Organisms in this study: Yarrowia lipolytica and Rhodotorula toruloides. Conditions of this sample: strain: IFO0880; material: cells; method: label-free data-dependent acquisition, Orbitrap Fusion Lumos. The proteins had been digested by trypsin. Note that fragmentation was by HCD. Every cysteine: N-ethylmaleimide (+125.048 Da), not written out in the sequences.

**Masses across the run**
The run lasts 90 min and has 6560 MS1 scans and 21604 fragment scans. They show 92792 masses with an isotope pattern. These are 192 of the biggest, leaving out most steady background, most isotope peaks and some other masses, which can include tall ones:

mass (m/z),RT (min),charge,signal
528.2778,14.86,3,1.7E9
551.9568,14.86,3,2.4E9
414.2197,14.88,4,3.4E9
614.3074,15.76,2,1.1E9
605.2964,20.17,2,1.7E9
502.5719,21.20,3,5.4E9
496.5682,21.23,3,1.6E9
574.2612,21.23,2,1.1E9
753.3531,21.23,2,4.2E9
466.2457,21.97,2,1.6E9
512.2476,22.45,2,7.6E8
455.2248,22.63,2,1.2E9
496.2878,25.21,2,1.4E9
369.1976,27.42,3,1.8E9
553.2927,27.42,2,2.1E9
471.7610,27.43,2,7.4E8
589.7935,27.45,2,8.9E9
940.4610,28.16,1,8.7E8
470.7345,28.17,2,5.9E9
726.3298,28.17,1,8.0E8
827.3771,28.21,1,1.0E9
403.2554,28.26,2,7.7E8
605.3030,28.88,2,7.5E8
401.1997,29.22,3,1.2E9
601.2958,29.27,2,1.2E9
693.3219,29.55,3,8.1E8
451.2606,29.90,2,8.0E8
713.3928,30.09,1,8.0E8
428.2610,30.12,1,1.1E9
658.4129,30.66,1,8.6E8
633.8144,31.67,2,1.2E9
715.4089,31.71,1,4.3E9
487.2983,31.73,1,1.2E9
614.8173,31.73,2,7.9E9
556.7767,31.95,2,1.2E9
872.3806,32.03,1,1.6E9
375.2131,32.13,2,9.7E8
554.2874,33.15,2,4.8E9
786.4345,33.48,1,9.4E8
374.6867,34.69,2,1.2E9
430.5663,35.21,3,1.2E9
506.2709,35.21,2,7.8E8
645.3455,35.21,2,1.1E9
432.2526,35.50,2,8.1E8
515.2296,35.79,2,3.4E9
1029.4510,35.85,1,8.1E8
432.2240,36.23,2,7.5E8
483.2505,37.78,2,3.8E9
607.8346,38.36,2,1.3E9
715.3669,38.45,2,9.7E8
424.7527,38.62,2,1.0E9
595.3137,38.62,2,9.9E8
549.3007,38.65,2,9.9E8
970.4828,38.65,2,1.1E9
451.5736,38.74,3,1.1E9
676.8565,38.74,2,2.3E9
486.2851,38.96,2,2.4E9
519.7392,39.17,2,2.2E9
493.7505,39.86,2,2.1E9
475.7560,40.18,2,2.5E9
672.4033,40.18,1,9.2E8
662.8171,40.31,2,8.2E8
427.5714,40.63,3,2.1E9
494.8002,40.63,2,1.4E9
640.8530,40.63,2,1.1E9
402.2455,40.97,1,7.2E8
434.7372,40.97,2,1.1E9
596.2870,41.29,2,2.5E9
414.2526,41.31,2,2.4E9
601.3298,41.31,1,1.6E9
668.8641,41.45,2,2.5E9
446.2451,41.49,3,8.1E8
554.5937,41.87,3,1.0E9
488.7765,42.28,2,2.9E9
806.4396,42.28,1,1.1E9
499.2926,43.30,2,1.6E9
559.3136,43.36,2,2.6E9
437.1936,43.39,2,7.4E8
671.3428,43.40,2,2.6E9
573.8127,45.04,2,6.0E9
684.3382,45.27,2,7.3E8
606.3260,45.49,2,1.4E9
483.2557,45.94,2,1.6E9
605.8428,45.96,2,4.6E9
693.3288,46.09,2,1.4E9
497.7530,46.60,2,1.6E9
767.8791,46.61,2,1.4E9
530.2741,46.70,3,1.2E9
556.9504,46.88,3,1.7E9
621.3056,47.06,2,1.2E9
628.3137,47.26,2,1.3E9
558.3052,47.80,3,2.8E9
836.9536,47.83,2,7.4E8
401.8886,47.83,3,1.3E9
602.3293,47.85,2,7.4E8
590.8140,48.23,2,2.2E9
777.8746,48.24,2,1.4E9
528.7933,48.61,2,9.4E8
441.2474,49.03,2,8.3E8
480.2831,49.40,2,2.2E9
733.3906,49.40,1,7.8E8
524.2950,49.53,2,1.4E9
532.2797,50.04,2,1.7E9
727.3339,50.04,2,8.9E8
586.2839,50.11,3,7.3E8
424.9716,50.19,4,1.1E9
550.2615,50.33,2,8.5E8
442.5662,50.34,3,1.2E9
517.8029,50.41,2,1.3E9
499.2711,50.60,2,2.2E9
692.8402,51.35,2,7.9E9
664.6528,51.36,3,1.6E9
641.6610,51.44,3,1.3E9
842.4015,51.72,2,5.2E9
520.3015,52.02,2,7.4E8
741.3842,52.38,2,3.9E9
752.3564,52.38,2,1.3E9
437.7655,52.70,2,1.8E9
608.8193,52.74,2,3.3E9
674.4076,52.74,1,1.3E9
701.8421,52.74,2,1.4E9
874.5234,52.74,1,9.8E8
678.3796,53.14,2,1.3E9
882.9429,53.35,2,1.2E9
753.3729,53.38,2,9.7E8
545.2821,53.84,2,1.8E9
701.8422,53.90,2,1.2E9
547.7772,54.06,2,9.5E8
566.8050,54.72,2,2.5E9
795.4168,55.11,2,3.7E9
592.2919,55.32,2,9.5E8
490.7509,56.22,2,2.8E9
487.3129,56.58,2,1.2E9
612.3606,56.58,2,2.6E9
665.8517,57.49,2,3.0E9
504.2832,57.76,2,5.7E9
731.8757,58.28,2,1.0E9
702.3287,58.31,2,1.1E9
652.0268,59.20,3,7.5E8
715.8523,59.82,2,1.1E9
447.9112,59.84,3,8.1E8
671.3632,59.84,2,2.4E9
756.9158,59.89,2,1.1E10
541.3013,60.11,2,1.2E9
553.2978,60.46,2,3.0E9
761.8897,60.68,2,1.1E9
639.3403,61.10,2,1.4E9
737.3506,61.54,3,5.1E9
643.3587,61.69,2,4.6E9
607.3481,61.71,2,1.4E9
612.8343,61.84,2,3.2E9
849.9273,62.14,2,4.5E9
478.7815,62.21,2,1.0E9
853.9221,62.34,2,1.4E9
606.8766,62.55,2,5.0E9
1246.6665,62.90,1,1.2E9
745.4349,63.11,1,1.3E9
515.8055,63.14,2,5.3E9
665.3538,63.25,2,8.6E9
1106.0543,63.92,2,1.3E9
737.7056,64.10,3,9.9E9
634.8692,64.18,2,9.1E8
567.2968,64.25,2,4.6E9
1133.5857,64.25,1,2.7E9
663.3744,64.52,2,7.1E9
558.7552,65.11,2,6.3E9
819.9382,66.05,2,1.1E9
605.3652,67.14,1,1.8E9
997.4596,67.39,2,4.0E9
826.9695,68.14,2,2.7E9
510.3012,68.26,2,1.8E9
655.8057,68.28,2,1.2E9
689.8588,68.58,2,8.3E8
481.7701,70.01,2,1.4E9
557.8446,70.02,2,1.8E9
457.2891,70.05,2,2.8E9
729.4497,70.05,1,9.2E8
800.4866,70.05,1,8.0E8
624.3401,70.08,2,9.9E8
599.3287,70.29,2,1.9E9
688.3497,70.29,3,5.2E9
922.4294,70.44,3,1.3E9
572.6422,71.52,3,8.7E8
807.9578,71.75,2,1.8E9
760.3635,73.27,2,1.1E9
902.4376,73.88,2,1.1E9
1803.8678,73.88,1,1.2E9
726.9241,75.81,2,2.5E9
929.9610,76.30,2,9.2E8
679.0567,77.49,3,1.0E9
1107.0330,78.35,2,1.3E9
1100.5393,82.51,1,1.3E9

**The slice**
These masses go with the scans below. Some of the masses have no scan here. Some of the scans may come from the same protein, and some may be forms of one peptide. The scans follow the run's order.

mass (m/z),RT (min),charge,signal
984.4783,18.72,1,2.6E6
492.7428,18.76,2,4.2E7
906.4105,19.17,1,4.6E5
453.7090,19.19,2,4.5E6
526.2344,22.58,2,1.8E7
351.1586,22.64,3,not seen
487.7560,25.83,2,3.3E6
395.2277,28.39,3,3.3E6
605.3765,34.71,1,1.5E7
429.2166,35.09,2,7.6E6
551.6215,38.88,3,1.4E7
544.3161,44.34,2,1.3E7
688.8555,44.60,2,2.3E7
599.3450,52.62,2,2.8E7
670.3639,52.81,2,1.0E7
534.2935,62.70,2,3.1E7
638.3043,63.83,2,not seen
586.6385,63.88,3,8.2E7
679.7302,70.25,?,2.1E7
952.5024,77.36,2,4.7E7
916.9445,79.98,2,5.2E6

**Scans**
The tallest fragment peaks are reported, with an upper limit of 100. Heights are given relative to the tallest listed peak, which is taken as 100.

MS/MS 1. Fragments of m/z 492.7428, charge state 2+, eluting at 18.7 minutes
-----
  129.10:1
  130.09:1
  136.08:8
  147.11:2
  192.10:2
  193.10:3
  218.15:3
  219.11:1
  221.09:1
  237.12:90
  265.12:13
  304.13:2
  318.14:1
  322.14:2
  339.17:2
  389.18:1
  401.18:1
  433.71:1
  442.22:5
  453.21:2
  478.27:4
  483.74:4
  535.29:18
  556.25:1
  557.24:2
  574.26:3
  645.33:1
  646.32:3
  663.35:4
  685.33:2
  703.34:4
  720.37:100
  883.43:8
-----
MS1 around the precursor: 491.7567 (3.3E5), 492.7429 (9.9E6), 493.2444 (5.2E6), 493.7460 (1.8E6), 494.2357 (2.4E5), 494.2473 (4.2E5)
Likeliest peptide: TYGQGPYAK
Chance of being right: 0.99
Marked peaks: 720.37 -> y7, 237.12 -> a2, 535.29 -> y5, 265.12 -> b2, 883.43 -> y8, 136.08 -> imm. Y, 442.22 -> y8++, 663.35 -> y6, 703.34 -> y7-NH3, 478.27 -> y4, 483.74 -> parent-H2O++, 646.32 -> y6-NH3, 193.10 -> int YG-CO, 218.15 -> y2, 322.14 -> b3, 147.11 -> y1, 304.13 -> b3-H2O, 433.71 -> y8-NH3++, 221.09 -> int YG, 389.18 -> int GPYA, 129.10 -> y1-H2O, 130.09 -> y1-NH3, 318.14 -> int GPY

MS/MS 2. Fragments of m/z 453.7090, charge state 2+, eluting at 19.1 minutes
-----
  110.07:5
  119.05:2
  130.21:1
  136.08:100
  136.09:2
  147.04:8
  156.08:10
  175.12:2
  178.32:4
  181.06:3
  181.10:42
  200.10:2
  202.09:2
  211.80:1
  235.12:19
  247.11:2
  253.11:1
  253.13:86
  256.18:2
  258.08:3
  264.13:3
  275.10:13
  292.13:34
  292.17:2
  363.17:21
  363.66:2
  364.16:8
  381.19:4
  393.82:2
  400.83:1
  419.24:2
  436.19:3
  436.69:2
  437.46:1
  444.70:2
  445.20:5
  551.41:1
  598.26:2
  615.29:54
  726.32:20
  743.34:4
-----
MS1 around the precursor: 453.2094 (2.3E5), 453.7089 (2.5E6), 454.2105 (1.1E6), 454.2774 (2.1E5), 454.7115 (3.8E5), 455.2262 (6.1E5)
Likeliest peptide: YQYAQPH
Chance of being right: 0.99
Marked peaks: 136.08 -> imm. Y, 253.13 -> y2, 615.29 -> y5, 292.13 -> b2, 726.32 -> y6-NH3, 235.12 -> y2-H2O, 275.10 -> b2-NH3, 156.08 -> y1, 364.16 -> y3-NH3, 110.07 -> imm. H, 445.20 -> parent-NH3++, 743.34 -> y6, 381.19 -> y3, 264.13 -> a2, 598.26 -> y5-NH3, 363.66 -> y6-NH3++, 200.10 -> int AQ

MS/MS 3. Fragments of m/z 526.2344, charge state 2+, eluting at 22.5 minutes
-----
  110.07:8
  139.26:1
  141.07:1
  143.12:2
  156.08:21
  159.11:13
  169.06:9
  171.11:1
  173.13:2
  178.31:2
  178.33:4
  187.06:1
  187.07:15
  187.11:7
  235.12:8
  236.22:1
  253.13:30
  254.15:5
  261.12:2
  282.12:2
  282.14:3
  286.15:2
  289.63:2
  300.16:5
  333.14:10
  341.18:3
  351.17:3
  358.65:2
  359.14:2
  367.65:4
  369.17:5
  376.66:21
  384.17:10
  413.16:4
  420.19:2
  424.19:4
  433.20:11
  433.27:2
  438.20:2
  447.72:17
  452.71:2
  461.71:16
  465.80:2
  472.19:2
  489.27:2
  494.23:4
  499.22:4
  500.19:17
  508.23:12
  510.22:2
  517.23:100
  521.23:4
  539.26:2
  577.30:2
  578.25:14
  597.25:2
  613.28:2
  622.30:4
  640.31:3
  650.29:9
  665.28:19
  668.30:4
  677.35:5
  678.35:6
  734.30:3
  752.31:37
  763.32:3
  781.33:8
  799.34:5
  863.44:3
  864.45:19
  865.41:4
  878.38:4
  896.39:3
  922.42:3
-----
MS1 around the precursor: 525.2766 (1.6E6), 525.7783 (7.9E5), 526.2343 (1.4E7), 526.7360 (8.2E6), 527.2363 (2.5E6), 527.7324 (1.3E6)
Likeliest peptide: EGLSSGHMPH
Chance of being right: 0.99
Marked peaks: 517.23 -> parent-H2O++, 752.31 -> y7, 253.13 -> y2, 376.66 -> y7++, 156.08 -> y1, 665.28 -> y6, 461.71 -> y9++, 187.07 -> b2, 578.25 -> y5, 433.20 -> y8++, 333.14 -> y6++, 384.17 -> y3, 650.29 -> b7-H2O, 169.06 -> b2-H2O, 781.33 -> b8-H2O, 110.07 -> imm. H, 235.12 -> y2-H2O, 300.16 -> b3, 799.34 -> b8, 369.17 -> b4-H2O, 521.23 -> y4, 413.16 -> int SGHM, 668.30 -> b7, 865.41 -> y8, 367.65 -> y7-H2O++, 424.19 -> y8-H2O++, 878.38 -> b9-H2O, 896.39 -> b9, 922.42 -> y9, 282.14 -> b3-H2O, 734.30 -> y7-H2O, 640.31 -> a7, 289.63 -> y5++, 452.71 -> y9-H2O++, 143.12 -> int GL-CO, 171.11 -> int GL

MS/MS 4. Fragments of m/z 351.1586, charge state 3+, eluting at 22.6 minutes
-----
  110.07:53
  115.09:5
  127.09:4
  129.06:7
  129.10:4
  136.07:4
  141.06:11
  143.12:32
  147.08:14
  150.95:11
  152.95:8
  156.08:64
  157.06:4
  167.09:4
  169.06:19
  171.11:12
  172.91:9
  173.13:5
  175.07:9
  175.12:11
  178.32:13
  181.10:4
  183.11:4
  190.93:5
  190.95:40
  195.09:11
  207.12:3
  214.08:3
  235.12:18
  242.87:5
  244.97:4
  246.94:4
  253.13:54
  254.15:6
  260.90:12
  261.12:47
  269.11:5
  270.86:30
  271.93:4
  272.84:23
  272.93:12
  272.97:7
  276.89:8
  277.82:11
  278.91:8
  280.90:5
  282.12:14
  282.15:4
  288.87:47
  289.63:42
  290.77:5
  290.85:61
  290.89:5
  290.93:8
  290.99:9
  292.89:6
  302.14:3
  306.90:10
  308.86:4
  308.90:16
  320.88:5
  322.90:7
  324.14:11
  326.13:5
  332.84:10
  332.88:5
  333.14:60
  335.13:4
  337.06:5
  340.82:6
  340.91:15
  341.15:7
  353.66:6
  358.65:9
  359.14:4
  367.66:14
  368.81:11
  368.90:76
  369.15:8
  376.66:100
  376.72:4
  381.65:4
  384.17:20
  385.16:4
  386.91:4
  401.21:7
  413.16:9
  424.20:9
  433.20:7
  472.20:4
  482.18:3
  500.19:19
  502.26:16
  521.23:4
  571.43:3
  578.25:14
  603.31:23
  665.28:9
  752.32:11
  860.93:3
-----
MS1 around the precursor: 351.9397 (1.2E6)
Same neutral mass as scan 3, at another charge and at about the same time. The peaks in common include scan 3's y4, y5, y5++, y6, y6++, y7, y7++ and y8++.
Likeliest peptide: EGLSSGHMPH
Chance of being right: 0.99
Marked peaks: 376.66 -> y7++, 156.08 -> y1, 333.14 -> y6++, 253.13 -> y2, 110.07 -> imm. H, 261.12 -> y4++, 289.63 -> y5++, 384.17 -> y3, 169.06 -> b2-H2O, 235.12 -> y2-H2O, 367.66 -> y7-H2O++, 282.12 -> int SGH, 578.25 -> y5, 324.14 -> y6-H2O++, 752.32 -> y7, 665.28 -> y6, 424.20 -> y8-H2O++, 413.16 -> int SGHM, 369.15 -> int SSGH, 433.20 -> y8++, 326.13 -> int GHM, 521.23 -> y4

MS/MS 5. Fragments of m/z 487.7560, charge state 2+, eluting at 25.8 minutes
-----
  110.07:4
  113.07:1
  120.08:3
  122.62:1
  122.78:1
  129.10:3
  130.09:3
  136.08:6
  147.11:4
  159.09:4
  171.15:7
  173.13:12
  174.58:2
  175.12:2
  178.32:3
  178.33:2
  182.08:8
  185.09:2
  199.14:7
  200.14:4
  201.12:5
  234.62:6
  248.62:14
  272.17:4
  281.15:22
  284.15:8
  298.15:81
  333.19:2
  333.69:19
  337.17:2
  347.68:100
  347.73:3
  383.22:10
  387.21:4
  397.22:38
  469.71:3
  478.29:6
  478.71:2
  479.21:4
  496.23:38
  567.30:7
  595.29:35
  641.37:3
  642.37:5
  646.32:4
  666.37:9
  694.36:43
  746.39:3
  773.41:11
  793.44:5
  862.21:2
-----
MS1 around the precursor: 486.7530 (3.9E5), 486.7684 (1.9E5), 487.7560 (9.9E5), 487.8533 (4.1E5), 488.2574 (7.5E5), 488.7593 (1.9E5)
Likeliest peptide: RDSHVVVY
Chance of being right: 0.90
Marked peaks: 347.68 -> b6++, 298.15 -> b5++, 694.36 -> b6, 496.23 -> b4, 397.22 -> b7++, 595.29 -> b5, 281.15 -> y2, 248.62 -> b4++, 666.37 -> a6, 182.08 -> y1, 567.30 -> a5, 171.15 -> int VV-CO, 199.14 -> int VV, 136.08 -> imm. Y, 793.44 -> b7, 110.07 -> imm. H

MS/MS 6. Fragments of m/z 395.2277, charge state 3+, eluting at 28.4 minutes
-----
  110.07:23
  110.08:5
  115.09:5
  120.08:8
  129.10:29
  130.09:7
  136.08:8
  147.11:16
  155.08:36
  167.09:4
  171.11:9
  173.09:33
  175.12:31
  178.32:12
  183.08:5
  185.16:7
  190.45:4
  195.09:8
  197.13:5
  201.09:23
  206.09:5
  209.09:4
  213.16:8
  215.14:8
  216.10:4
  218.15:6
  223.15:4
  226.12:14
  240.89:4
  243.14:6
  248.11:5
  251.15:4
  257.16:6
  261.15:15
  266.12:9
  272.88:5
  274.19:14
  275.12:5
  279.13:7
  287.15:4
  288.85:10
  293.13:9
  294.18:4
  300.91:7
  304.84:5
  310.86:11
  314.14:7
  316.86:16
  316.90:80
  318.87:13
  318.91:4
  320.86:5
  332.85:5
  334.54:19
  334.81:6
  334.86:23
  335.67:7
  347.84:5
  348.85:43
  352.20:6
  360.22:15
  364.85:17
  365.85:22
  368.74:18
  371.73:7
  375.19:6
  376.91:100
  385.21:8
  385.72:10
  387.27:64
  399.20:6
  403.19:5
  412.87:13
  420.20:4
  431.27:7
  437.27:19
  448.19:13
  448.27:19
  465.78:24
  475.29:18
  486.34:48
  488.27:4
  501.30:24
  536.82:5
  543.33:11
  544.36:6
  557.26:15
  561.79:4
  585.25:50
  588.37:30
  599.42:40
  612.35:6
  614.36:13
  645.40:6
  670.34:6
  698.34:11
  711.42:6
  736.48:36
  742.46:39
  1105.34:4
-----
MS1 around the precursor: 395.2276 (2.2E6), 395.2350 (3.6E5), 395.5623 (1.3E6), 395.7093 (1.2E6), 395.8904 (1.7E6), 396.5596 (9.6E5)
Likeliest peptide: [Glu->pyro-Glu]-EAAGHHLVLVR
Chance of being right: 0.90
Marked peaks: 387.27 -> y3, 585.25 -> b6, 486.34 -> y4, 599.42 -> y5, 155.08 -> a2, 736.48 -> y6, 175.12 -> y1, 501.30 -> y9++, 465.78 -> y8++, 110.07 -> imm. H, 437.27 -> y7++, 334.54 -> y9+++, 368.74 -> y6++, 557.26 -> a6, 226.12 -> a3, 274.19 -> y2, 448.19 -> b5, 310.86 -> y8+++, 698.34 -> b7, 266.12 -> int AGH, 293.13 -> b6++, 670.34 -> a7, 257.16 -> y2-NH3, 399.20 -> b8++, 536.82 -> y10++, 403.19 -> int AGHH, 183.08 -> b2, 420.20 -> a5

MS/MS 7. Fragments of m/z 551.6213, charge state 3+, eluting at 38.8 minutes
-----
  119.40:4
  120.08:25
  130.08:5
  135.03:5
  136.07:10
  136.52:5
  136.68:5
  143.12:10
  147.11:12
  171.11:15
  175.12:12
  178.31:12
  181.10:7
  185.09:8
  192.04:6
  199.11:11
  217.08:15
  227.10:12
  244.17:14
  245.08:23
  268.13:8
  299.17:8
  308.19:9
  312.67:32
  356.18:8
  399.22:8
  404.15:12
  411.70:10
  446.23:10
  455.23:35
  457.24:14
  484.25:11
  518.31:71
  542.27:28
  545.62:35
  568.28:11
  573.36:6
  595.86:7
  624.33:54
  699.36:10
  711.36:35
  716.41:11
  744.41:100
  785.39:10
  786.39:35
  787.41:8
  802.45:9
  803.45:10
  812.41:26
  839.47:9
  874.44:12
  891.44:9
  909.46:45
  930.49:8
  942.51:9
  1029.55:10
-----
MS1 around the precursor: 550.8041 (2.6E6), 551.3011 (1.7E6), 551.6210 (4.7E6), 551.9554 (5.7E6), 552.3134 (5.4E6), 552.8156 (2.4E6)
Likeliest peptide: RFTIPEPTSPQSHR
Chance of being right: 0.99
Marked peaks: 744.41 -> b6, 518.31 -> b4, 624.33 -> y5, 909.46 -> y8, 711.36 -> y6, 545.62 -> parent-H2O+++, 455.23 -> y8++, 312.67 -> y5++, 812.41 -> y7, 120.08 -> imm. F, 175.12 -> y1, 227.10 -> int PE, 716.41 -> a6, 199.11 -> int PT, 568.28 -> y10++, 1029.55 -> b9, 446.23 -> y8-H2O++, 942.51 -> b8, 891.44 -> y8-H2O, 308.19 -> b5++, 399.22 -> y3, 356.18 -> y6++

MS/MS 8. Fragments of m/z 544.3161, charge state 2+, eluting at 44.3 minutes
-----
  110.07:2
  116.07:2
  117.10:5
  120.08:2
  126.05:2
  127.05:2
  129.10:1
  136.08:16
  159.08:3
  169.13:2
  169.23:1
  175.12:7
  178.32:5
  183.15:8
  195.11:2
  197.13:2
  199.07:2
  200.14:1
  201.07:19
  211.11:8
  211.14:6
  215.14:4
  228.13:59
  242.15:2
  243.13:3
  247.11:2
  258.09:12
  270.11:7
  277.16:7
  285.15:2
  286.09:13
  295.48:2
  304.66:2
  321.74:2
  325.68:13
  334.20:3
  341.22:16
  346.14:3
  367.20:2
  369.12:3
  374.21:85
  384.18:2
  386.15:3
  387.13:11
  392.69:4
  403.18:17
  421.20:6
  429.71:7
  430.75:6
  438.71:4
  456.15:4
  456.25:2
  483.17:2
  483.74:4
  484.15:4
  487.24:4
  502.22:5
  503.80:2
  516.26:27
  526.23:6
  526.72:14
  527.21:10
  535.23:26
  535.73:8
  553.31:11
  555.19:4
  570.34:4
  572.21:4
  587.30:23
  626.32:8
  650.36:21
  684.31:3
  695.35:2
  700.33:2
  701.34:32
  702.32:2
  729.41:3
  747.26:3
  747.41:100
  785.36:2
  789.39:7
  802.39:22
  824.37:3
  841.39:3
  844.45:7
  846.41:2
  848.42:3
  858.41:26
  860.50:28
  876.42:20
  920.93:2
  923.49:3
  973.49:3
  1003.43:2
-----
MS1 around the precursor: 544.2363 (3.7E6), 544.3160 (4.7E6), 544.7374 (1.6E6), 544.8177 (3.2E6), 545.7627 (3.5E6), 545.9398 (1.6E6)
Likeliest peptide: VQLPPPPSPR
Chance of being right: 0.95
Marked peaks: 747.41 -> y7, 374.21 -> y7++, 228.13 -> b2, 860.50 -> y8, 650.36 -> y6, 341.22 -> b3, 325.68 -> y6++, 553.31 -> y5, 183.15 -> int LP-CO, 211.11 -> b2-NH3, 277.16 -> y5++, 175.12 -> y1, 211.14 -> int LP, 430.75 -> y8++, 456.25 -> y4, 242.15 -> int QL, 195.11 -> int PP, 200.14 -> a2

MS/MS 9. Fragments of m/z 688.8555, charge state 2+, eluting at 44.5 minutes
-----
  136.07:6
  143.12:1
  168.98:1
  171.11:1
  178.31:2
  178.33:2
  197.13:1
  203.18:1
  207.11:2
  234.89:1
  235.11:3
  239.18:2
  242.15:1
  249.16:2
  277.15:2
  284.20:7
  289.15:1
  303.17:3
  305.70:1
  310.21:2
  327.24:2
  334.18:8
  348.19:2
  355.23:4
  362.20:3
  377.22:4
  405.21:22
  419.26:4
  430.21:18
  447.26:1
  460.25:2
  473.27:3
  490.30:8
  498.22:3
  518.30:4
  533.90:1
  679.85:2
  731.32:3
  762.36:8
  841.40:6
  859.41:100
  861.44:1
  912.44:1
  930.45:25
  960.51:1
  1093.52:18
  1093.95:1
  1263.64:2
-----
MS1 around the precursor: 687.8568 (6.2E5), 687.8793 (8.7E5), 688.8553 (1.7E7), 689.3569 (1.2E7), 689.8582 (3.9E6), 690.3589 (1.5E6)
Likeliest peptide: IGIYAPPSTDGSAK
Chance of being right: 0.99
Marked peaks: 859.41 -> y9, 930.45 -> y10, 405.21 -> int GIYA, 1093.52 -> y11, 430.21 -> y9++, 490.30 -> a5, 334.18 -> int GIY, 762.36 -> y8, 284.20 -> b3, 136.07 -> imm. Y, 841.40 -> y9-H2O, 419.26 -> a4, 518.30 -> b5, 235.11 -> int YA, 362.20 -> y4, 498.22 -> int PPSTD, 348.19 -> int IYA, 277.15 -> int IY, 249.16 -> int IY-CO, 679.85 -> parent-H2O++, 207.11 -> int YA-CO, 143.12 -> a2, 171.11 -> b2, 447.26 -> b4, 912.44 -> y10-H2O

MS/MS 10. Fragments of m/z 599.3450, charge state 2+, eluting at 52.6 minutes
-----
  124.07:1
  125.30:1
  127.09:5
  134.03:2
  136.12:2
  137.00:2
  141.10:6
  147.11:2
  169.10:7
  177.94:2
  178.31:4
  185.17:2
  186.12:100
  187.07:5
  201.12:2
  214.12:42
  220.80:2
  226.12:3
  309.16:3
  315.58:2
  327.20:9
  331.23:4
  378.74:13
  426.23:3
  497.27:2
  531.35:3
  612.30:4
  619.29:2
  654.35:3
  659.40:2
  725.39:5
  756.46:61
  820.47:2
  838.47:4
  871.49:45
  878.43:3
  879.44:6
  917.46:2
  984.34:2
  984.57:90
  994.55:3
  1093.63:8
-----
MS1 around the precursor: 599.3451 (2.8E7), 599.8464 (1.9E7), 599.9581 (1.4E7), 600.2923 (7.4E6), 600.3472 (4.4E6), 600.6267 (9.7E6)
Likeliest peptide: NVIDPQTVALK
Chance of being right: 0.99
Marked peaks: 186.12 -> a2, 984.57 -> y9, 756.46 -> y7, 871.49 -> y8, 214.12 -> b2, 378.74 -> y7++, 327.20 -> b3, 331.23 -> y3, 531.35 -> y5, 226.12 -> int PQ, 426.23 -> int PQTV, 201.12 -> int TV, 147.11 -> y1

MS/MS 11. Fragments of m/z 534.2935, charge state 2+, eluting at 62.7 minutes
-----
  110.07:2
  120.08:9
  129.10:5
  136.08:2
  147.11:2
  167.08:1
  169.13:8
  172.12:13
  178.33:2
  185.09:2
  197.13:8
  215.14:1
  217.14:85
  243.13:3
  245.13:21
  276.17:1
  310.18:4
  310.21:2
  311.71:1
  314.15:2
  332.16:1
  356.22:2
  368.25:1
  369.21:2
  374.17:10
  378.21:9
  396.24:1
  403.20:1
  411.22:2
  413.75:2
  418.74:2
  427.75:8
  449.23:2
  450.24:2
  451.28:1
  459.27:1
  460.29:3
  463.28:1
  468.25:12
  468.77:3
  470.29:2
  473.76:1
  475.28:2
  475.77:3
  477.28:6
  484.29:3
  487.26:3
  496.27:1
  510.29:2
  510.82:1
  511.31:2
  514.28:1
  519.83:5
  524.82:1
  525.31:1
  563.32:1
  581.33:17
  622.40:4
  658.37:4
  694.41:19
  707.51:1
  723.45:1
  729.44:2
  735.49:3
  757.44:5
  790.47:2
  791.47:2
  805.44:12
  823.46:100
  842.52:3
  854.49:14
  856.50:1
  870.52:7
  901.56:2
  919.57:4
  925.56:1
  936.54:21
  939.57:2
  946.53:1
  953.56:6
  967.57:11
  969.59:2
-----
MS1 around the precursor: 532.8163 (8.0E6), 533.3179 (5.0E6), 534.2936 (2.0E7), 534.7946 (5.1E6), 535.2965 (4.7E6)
Likeliest peptide: MIEILGTYK
Chance of being right: 0.99
Marked peaks: 823.46 -> y7, 217.14 -> a2, 245.13 -> b2, 936.54 -> y8, 694.41 -> y6, 581.33 -> y5, 468.25 -> y4, 805.44 -> y7-H2O, 374.17 -> b3, 129.10 -> y1-H2O, 310.18 -> y2, 487.26 -> b4, 243.13 -> int IE, 468.77 -> y8++, 411.22 -> y3, 147.11 -> y1, 136.08 -> imm. Y, 450.24 -> y4-H2O, 356.22 -> int IEI, 215.14 -> int IE-CO, 563.32 -> y5-H2O

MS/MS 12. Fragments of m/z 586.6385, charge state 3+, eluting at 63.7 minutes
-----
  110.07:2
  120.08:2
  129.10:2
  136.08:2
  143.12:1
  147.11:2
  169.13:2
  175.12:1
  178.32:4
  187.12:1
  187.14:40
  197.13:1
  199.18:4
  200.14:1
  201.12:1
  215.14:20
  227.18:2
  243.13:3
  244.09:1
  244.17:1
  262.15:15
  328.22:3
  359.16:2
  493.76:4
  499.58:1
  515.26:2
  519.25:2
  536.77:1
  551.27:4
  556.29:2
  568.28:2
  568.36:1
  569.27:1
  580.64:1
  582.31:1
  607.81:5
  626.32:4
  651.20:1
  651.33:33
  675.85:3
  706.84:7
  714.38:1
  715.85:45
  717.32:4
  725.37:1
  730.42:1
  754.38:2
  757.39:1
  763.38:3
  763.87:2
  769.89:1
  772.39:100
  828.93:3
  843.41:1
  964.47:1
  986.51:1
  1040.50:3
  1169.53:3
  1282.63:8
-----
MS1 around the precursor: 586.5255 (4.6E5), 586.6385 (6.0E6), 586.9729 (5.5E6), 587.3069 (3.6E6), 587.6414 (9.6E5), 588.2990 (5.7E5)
Likeliest peptide: TLLESLDRLPNEDSR
Chance of being right: 0.99
Marked peaks: 772.39 -> y13++, 715.85 -> y12++, 187.14 -> a2, 651.33 -> y11++, 215.14 -> b2, 262.15 -> y2, 706.84 -> y12-H2O++, 607.81 -> y10++, 199.18 -> int LL-CO, 493.76 -> y8++, 717.32 -> y6, 551.27 -> y9++, 828.93 -> y14++, 328.22 -> b3, 243.13 -> int LE, 763.38 -> y13-H2O++, 763.87 -> y13-NH3++, 515.26 -> y13+++, 359.16 -> y6++, 227.18 -> int LL, 244.09 -> int NE, 197.13 -> b2-H2O, 580.64 -> parent-H2O+++, 175.12 -> y1, 986.51 -> y8, 201.12 -> int SL

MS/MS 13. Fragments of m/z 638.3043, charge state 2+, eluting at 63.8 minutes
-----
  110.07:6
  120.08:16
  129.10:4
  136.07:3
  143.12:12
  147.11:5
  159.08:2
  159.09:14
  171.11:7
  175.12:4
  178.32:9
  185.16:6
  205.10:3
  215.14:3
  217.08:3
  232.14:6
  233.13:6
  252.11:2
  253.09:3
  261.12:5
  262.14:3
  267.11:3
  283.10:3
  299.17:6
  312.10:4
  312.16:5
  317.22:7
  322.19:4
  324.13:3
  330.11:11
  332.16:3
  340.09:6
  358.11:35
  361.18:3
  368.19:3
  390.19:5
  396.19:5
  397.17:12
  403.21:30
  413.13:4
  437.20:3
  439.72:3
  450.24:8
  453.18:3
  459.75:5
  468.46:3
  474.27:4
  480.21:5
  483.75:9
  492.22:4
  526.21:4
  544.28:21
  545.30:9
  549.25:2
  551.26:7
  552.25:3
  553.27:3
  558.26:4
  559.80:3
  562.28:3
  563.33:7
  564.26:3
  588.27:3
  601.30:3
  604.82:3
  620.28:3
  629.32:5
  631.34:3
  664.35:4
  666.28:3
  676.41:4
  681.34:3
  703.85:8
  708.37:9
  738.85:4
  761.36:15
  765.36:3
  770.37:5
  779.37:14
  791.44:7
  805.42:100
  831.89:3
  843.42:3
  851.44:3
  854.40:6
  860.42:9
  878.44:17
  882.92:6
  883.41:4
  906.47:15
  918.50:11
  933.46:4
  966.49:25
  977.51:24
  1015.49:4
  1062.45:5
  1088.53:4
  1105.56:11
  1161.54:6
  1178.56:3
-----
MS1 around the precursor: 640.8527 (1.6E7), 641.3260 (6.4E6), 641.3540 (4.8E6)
Likeliest peptide: ECIPYALEGR
Chance of being right: 0.99
Marked peaks: 805.42 -> y7, 358.11 -> b2, 403.21 -> y7++, 330.11 -> a2, 918.50 -> y8, 545.30 -> y5, 708.37 -> y6, 340.09 -> b2-H2O, 232.14 -> y2, 459.75 -> y8++, 474.27 -> y4, 175.12 -> y1, 332.16 -> int PYA, 361.18 -> y3, 136.07 -> imm. Y, 453.18 -> b3-H2O

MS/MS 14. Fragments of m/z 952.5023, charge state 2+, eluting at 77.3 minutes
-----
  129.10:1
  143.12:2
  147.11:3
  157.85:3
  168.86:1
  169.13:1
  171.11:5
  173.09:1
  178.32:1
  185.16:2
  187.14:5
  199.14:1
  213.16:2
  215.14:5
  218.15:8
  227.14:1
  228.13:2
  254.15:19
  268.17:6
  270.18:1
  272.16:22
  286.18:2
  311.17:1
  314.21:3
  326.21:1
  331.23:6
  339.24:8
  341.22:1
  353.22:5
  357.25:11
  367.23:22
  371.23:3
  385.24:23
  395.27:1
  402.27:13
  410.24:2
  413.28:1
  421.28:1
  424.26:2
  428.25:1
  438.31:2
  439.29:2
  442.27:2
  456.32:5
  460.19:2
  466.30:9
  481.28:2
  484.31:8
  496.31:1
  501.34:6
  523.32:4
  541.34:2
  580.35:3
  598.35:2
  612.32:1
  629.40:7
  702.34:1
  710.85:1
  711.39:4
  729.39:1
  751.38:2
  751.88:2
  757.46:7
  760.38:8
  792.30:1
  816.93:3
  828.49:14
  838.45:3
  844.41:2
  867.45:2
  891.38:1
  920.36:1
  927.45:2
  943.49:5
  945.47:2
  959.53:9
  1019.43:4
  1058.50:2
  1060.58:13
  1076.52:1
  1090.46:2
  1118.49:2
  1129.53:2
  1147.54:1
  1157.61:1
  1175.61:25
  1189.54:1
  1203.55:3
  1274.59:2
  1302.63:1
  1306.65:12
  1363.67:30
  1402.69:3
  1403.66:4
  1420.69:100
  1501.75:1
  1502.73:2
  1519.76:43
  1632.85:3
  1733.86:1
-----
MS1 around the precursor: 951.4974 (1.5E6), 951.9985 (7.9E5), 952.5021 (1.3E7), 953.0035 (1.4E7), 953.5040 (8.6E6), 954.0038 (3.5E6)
Likeliest peptide: VATIVGGMDTMAQQVALAK
Chance of being right: 0.99
Marked peaks: 1420.69 -> y14, 1519.76 -> y15, 1363.67 -> y13, 1175.61 -> y11, 385.24 -> b4, 367.23 -> b4-H2O, 272.16 -> b3, 254.15 -> b3-H2O, 828.49 -> y8, 1060.58 -> y10, 402.27 -> y4, 1306.65 -> y12, 357.25 -> a4, 466.30 -> b5-H2O, 959.53 -> y9, 484.31 -> b5, 760.38 -> y15++, 218.15 -> y2, 757.46 -> y7, 629.40 -> y6, 331.23 -> y3, 268.17 -> int ATI-H2O, 501.34 -> y5, 187.14 -> int TI-CO, 456.32 -> a5, 943.49 -> parent-H2O++, 171.11 -> b2, 215.14 -> int TI, 523.32 -> b6-H2O, 711.39 -> b8-H2O, 1403.66 -> b14, 371.23 -> int TIVG, 1402.69 -> y14-H2O, 1632.85 -> y16, 314.21 -> y3-NH3, 147.11 -> y1, 580.35 -> b7-H2O, 816.93 -> y16++, 751.88 -> y15-NH3++, 143.12 -> a2, 867.45 -> y17++, 1058.50 -> b11-H2O, 1502.73 -> b15, 286.18 -> int ATI, 598.35 -> b7, 1129.53 -> b12-H2O, 945.47 -> b10, 541.34 -> b6, 213.16 -> int IV, 751.38 -> y15-H2O++, 927.45 -> b10-H2O, 185.16 -> int IV-CO, 228.13 -> int QV, 729.39 -> b8, 129.10 -> y1-H2O, 1147.54 -> b12, 710.85 -> y14++, 702.34 -> y14-NH3++, 270.18 -> int IVG, 1076.52 -> b11, 173.09 -> int AT, 1501.75 -> y15-H2O

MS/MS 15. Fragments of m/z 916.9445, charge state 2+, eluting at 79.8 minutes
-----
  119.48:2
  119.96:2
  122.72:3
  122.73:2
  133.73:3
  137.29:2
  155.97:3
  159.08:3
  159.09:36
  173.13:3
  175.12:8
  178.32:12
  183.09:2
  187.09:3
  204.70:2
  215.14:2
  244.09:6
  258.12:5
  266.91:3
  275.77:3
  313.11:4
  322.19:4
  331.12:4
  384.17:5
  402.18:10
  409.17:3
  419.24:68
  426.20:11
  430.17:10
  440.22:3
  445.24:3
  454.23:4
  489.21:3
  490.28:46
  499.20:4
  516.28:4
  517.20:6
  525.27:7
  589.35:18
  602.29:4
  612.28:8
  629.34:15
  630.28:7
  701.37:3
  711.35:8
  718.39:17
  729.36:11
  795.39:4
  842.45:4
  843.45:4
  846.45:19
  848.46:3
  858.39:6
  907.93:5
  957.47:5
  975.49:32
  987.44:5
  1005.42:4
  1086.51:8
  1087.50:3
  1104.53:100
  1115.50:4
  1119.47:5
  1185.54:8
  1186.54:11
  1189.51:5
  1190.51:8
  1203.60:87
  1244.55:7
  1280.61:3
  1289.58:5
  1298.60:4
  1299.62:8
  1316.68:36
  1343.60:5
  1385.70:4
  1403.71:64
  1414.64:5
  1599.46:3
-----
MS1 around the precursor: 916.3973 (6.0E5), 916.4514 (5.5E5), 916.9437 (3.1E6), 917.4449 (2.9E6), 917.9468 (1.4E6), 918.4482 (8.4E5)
Likeliest peptide: GDAWSLVEEQEVAPFR
Chance of being right: 0.99
Marked peaks: 1104.53 -> y9, 1203.60 -> y10, 419.24 -> y3, 1403.71 -> y12, 490.28 -> y4, 1316.68 -> y11, 159.09 -> imm. W, 975.49 -> y8, 846.45 -> y7, 589.35 -> y5, 718.39 -> y6, 729.36 -> b7, 402.18 -> a4, 430.17 -> b4, 612.28 -> b6-H2O, 175.12 -> y1, 1086.51 -> y9-H2O, 711.35 -> b7-H2O, 630.28 -> b6, 1244.55 -> b11, 244.09 -> b3, 858.39 -> b8, 517.20 -> b5, 258.12 -> int AW, 1414.64 -> b13, 1343.60 -> b12, 957.47 -> y8-H2O, 987.44 -> b9, 907.93 -> parent-H2O++, 1385.70 -> y12-H2O, 322.19 -> y2, 795.39 -> y13++, 499.20 -> b5-H2O, 602.29 -> a6, 1115.50 -> b10, 1087.50 -> y9-NH3, 701.37 -> y6-NH3, 489.21 -> a5

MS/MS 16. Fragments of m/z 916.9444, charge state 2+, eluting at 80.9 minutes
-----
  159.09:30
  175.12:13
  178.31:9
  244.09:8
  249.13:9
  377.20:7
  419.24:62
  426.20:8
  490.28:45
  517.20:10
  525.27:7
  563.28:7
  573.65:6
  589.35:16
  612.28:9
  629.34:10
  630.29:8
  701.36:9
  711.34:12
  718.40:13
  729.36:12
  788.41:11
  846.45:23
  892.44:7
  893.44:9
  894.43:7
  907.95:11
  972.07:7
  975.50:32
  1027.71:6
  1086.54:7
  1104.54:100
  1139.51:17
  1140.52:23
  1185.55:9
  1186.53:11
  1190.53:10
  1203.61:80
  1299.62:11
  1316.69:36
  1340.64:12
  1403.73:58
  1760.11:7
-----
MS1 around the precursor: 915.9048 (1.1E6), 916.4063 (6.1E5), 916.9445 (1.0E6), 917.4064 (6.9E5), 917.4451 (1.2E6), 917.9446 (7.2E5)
The same precursor as scan 15. Shared peaks include scan 15's y5, y6, y7, y8, y9, y10, y11 and y12.
Likeliest peptide: GDAWSLVEEQEVAPFR
Chance of being right: 0.99
Marked peaks: 1104.54 -> y9, 1203.61 -> y10, 419.24 -> y3, 1403.73 -> y12, 490.28 -> y4, 1316.69 -> y11, 975.50 -> y8, 159.09 -> imm. W, 846.45 -> y7, 589.35 -> y5, 175.12 -> y1, 718.40 -> y6, 729.36 -> b7, 711.34 -> b7-H2O, 907.95 -> parent-H2O++, 517.20 -> b5, 612.28 -> b6-H2O, 701.36 -> y6-NH3, 630.29 -> b6, 244.09 -> b3, 1086.54 -> y9-H2O

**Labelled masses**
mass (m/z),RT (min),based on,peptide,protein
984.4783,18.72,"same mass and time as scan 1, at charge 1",TYGQGPYAK,26S proteasome regulatory subunit 7 homolog (A0A2T0A6J9)
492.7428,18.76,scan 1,TYGQGPYAK,26S proteasome regulatory subunit 7 homolog (A0A2T0A6J9)
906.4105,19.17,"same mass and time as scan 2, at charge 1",YQYAQPH,U three protein 7 (A0A2S9ZWM8)
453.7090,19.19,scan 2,YQYAQPH,U three protein 7 (A0A2S9ZWM8)
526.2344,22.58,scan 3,EGLSSGHMPH,BY PROTMAP: gi|647397094|emb|CDR39862.1| RHTO0S04e11056g1_1 [Rhodosporidium toruloides] (A0A0K3CJA5)
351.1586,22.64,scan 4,EGLSSGHMPH,BY PROTMAP: gi|647397094|emb|CDR39862.1| RHTO0S04e11056g1_1 [Rhodosporidium toruloides] (A0A0K3CJA5)
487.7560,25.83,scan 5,RDSHVVVY,BY PROTMAP: gi|647397094|emb|CDR39862.1| RHTO0S04e11056g1_1 [Rhodosporidium toruloides] (A0A0K3CJA5)
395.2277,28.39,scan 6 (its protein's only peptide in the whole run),[Glu->pyro-Glu]-EAAGHHLVLVR,"Tetrapyrrole biosynthesis, uroporphyrinogen III synthase (A0A2S9ZYZ0) (rests on one peptide)"
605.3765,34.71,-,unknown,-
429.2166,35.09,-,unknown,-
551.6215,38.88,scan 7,RFTIPEPTSPQSHR,Uncharacterized protein (A0A0K3CD47)
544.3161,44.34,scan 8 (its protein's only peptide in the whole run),VQLPPPPSPR,C2 domain-containing protein (A0A2T0AJF6) (rests on one peptide)
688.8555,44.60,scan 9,IGIYAPPSTDGSAK,Uncharacterized protein (A0A0K3CD47)
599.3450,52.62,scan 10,NVIDPQTVALK,U three protein 7 (A0A2S9ZWM8)
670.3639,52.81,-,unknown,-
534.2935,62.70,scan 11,MIEILGTYK,BY PROTMAP: gi|472584771|gb|EMS22346.1| protein transport protein SEC24 [Rhodosporidium toruloides NP11] gi|647401094|emb|CDR47063.1| RHTO0S13e05512g1_1 [Rhodosporidium toruloides] (A0A0K3CRF7)
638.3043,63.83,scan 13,ECIPYALEGR,BY PROTMAP: gi|472583684|gb|EMS21308.1| ATP-dependent rrna helicase rrp3 [Rhodosporidium toruloides NP11] gi|647403272|emb|CDR49414.1| RHTO0S26e01244g1_1 [Rhodosporidium toruloides] (A0A0K3CDB7)
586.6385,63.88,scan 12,TLLESLDRLPNEDSR,BY PROTMAP: gi|472584771|gb|EMS22346.1| protein transport protein SEC24 [Rhodosporidium toruloides NP11] gi|647401094|emb|CDR47063.1| RHTO0S13e05512g1_1 [Rhodosporidium toruloides] (A0A0K3CRF7)
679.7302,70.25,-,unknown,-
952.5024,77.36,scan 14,VATIVGGMDTMAQQVALAK,BY PROTMAP: gi|472583684|gb|EMS21308.1| ATP-dependent rrna helicase rrp3 [Rhodosporidium toruloides NP11] gi|647403272|emb|CDR49414.1| RHTO0S26e01244g1_1 [Rhodosporidium toruloides] (A0A0K3CDB7)
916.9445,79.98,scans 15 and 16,GDAWSLVEEQEVAPFR,ATP-dependent RNA helicase (A0A0K3CPZ5)

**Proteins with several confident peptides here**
- Scans 2 and 10: 2 peptides of U three protein 7 (AAT19DRAFT_11365, A0A2S9ZWM8). These scans cover residues 46-52 and 569-579 of its 616 residues.
- Scans 3, 4 and 5: 2 peptides of BY PROTMAP: gi|647397094|emb|CDR39862.1| RHTO0S04e11056g1_1 [Rhodosporidium toruloides] (FGENESH: predicted gene_8.448, A0A0K3CJA5). These scans cover residues 115-122 and 260-269 of its 368 residues.
- Scans 7 and 9: 2 peptides of Uncharacterized protein (FGENESH: predicted gene_5.224, A0A0K3CD47). These scans cover residues 166-179 and 488-501 of its 858 residues.
- Scans 11 and 12: 2 peptides of BY PROTMAP: gi|472584771|gb|EMS22346.1| protein transport protein SEC24 [Rhodosporidium toruloides NP11] gi|647401094|emb|CDR47063.1| RHTO0S13e05512g1_1 [Rhodosporidium toruloides] (FGENESH: predicted gene_18.115, A0A0K3CRF7). These scans cover residues 480-494 and 823-831 of its 1054 residues.
- Scans 13 and 14: 2 peptides of BY PROTMAP: gi|472583684|gb|EMS21308.1| ATP-dependent rrna helicase rrp3 [Rhodosporidium toruloides NP11] gi|647403272|emb|CDR49414.1| RHTO0S26e01244g1_1 [Rhodosporidium toruloides] (FGENESH: predicted gene_4.177, A0A0K3CDB7). These scans cover residues 82-91 and 152-170 of its 503 residues.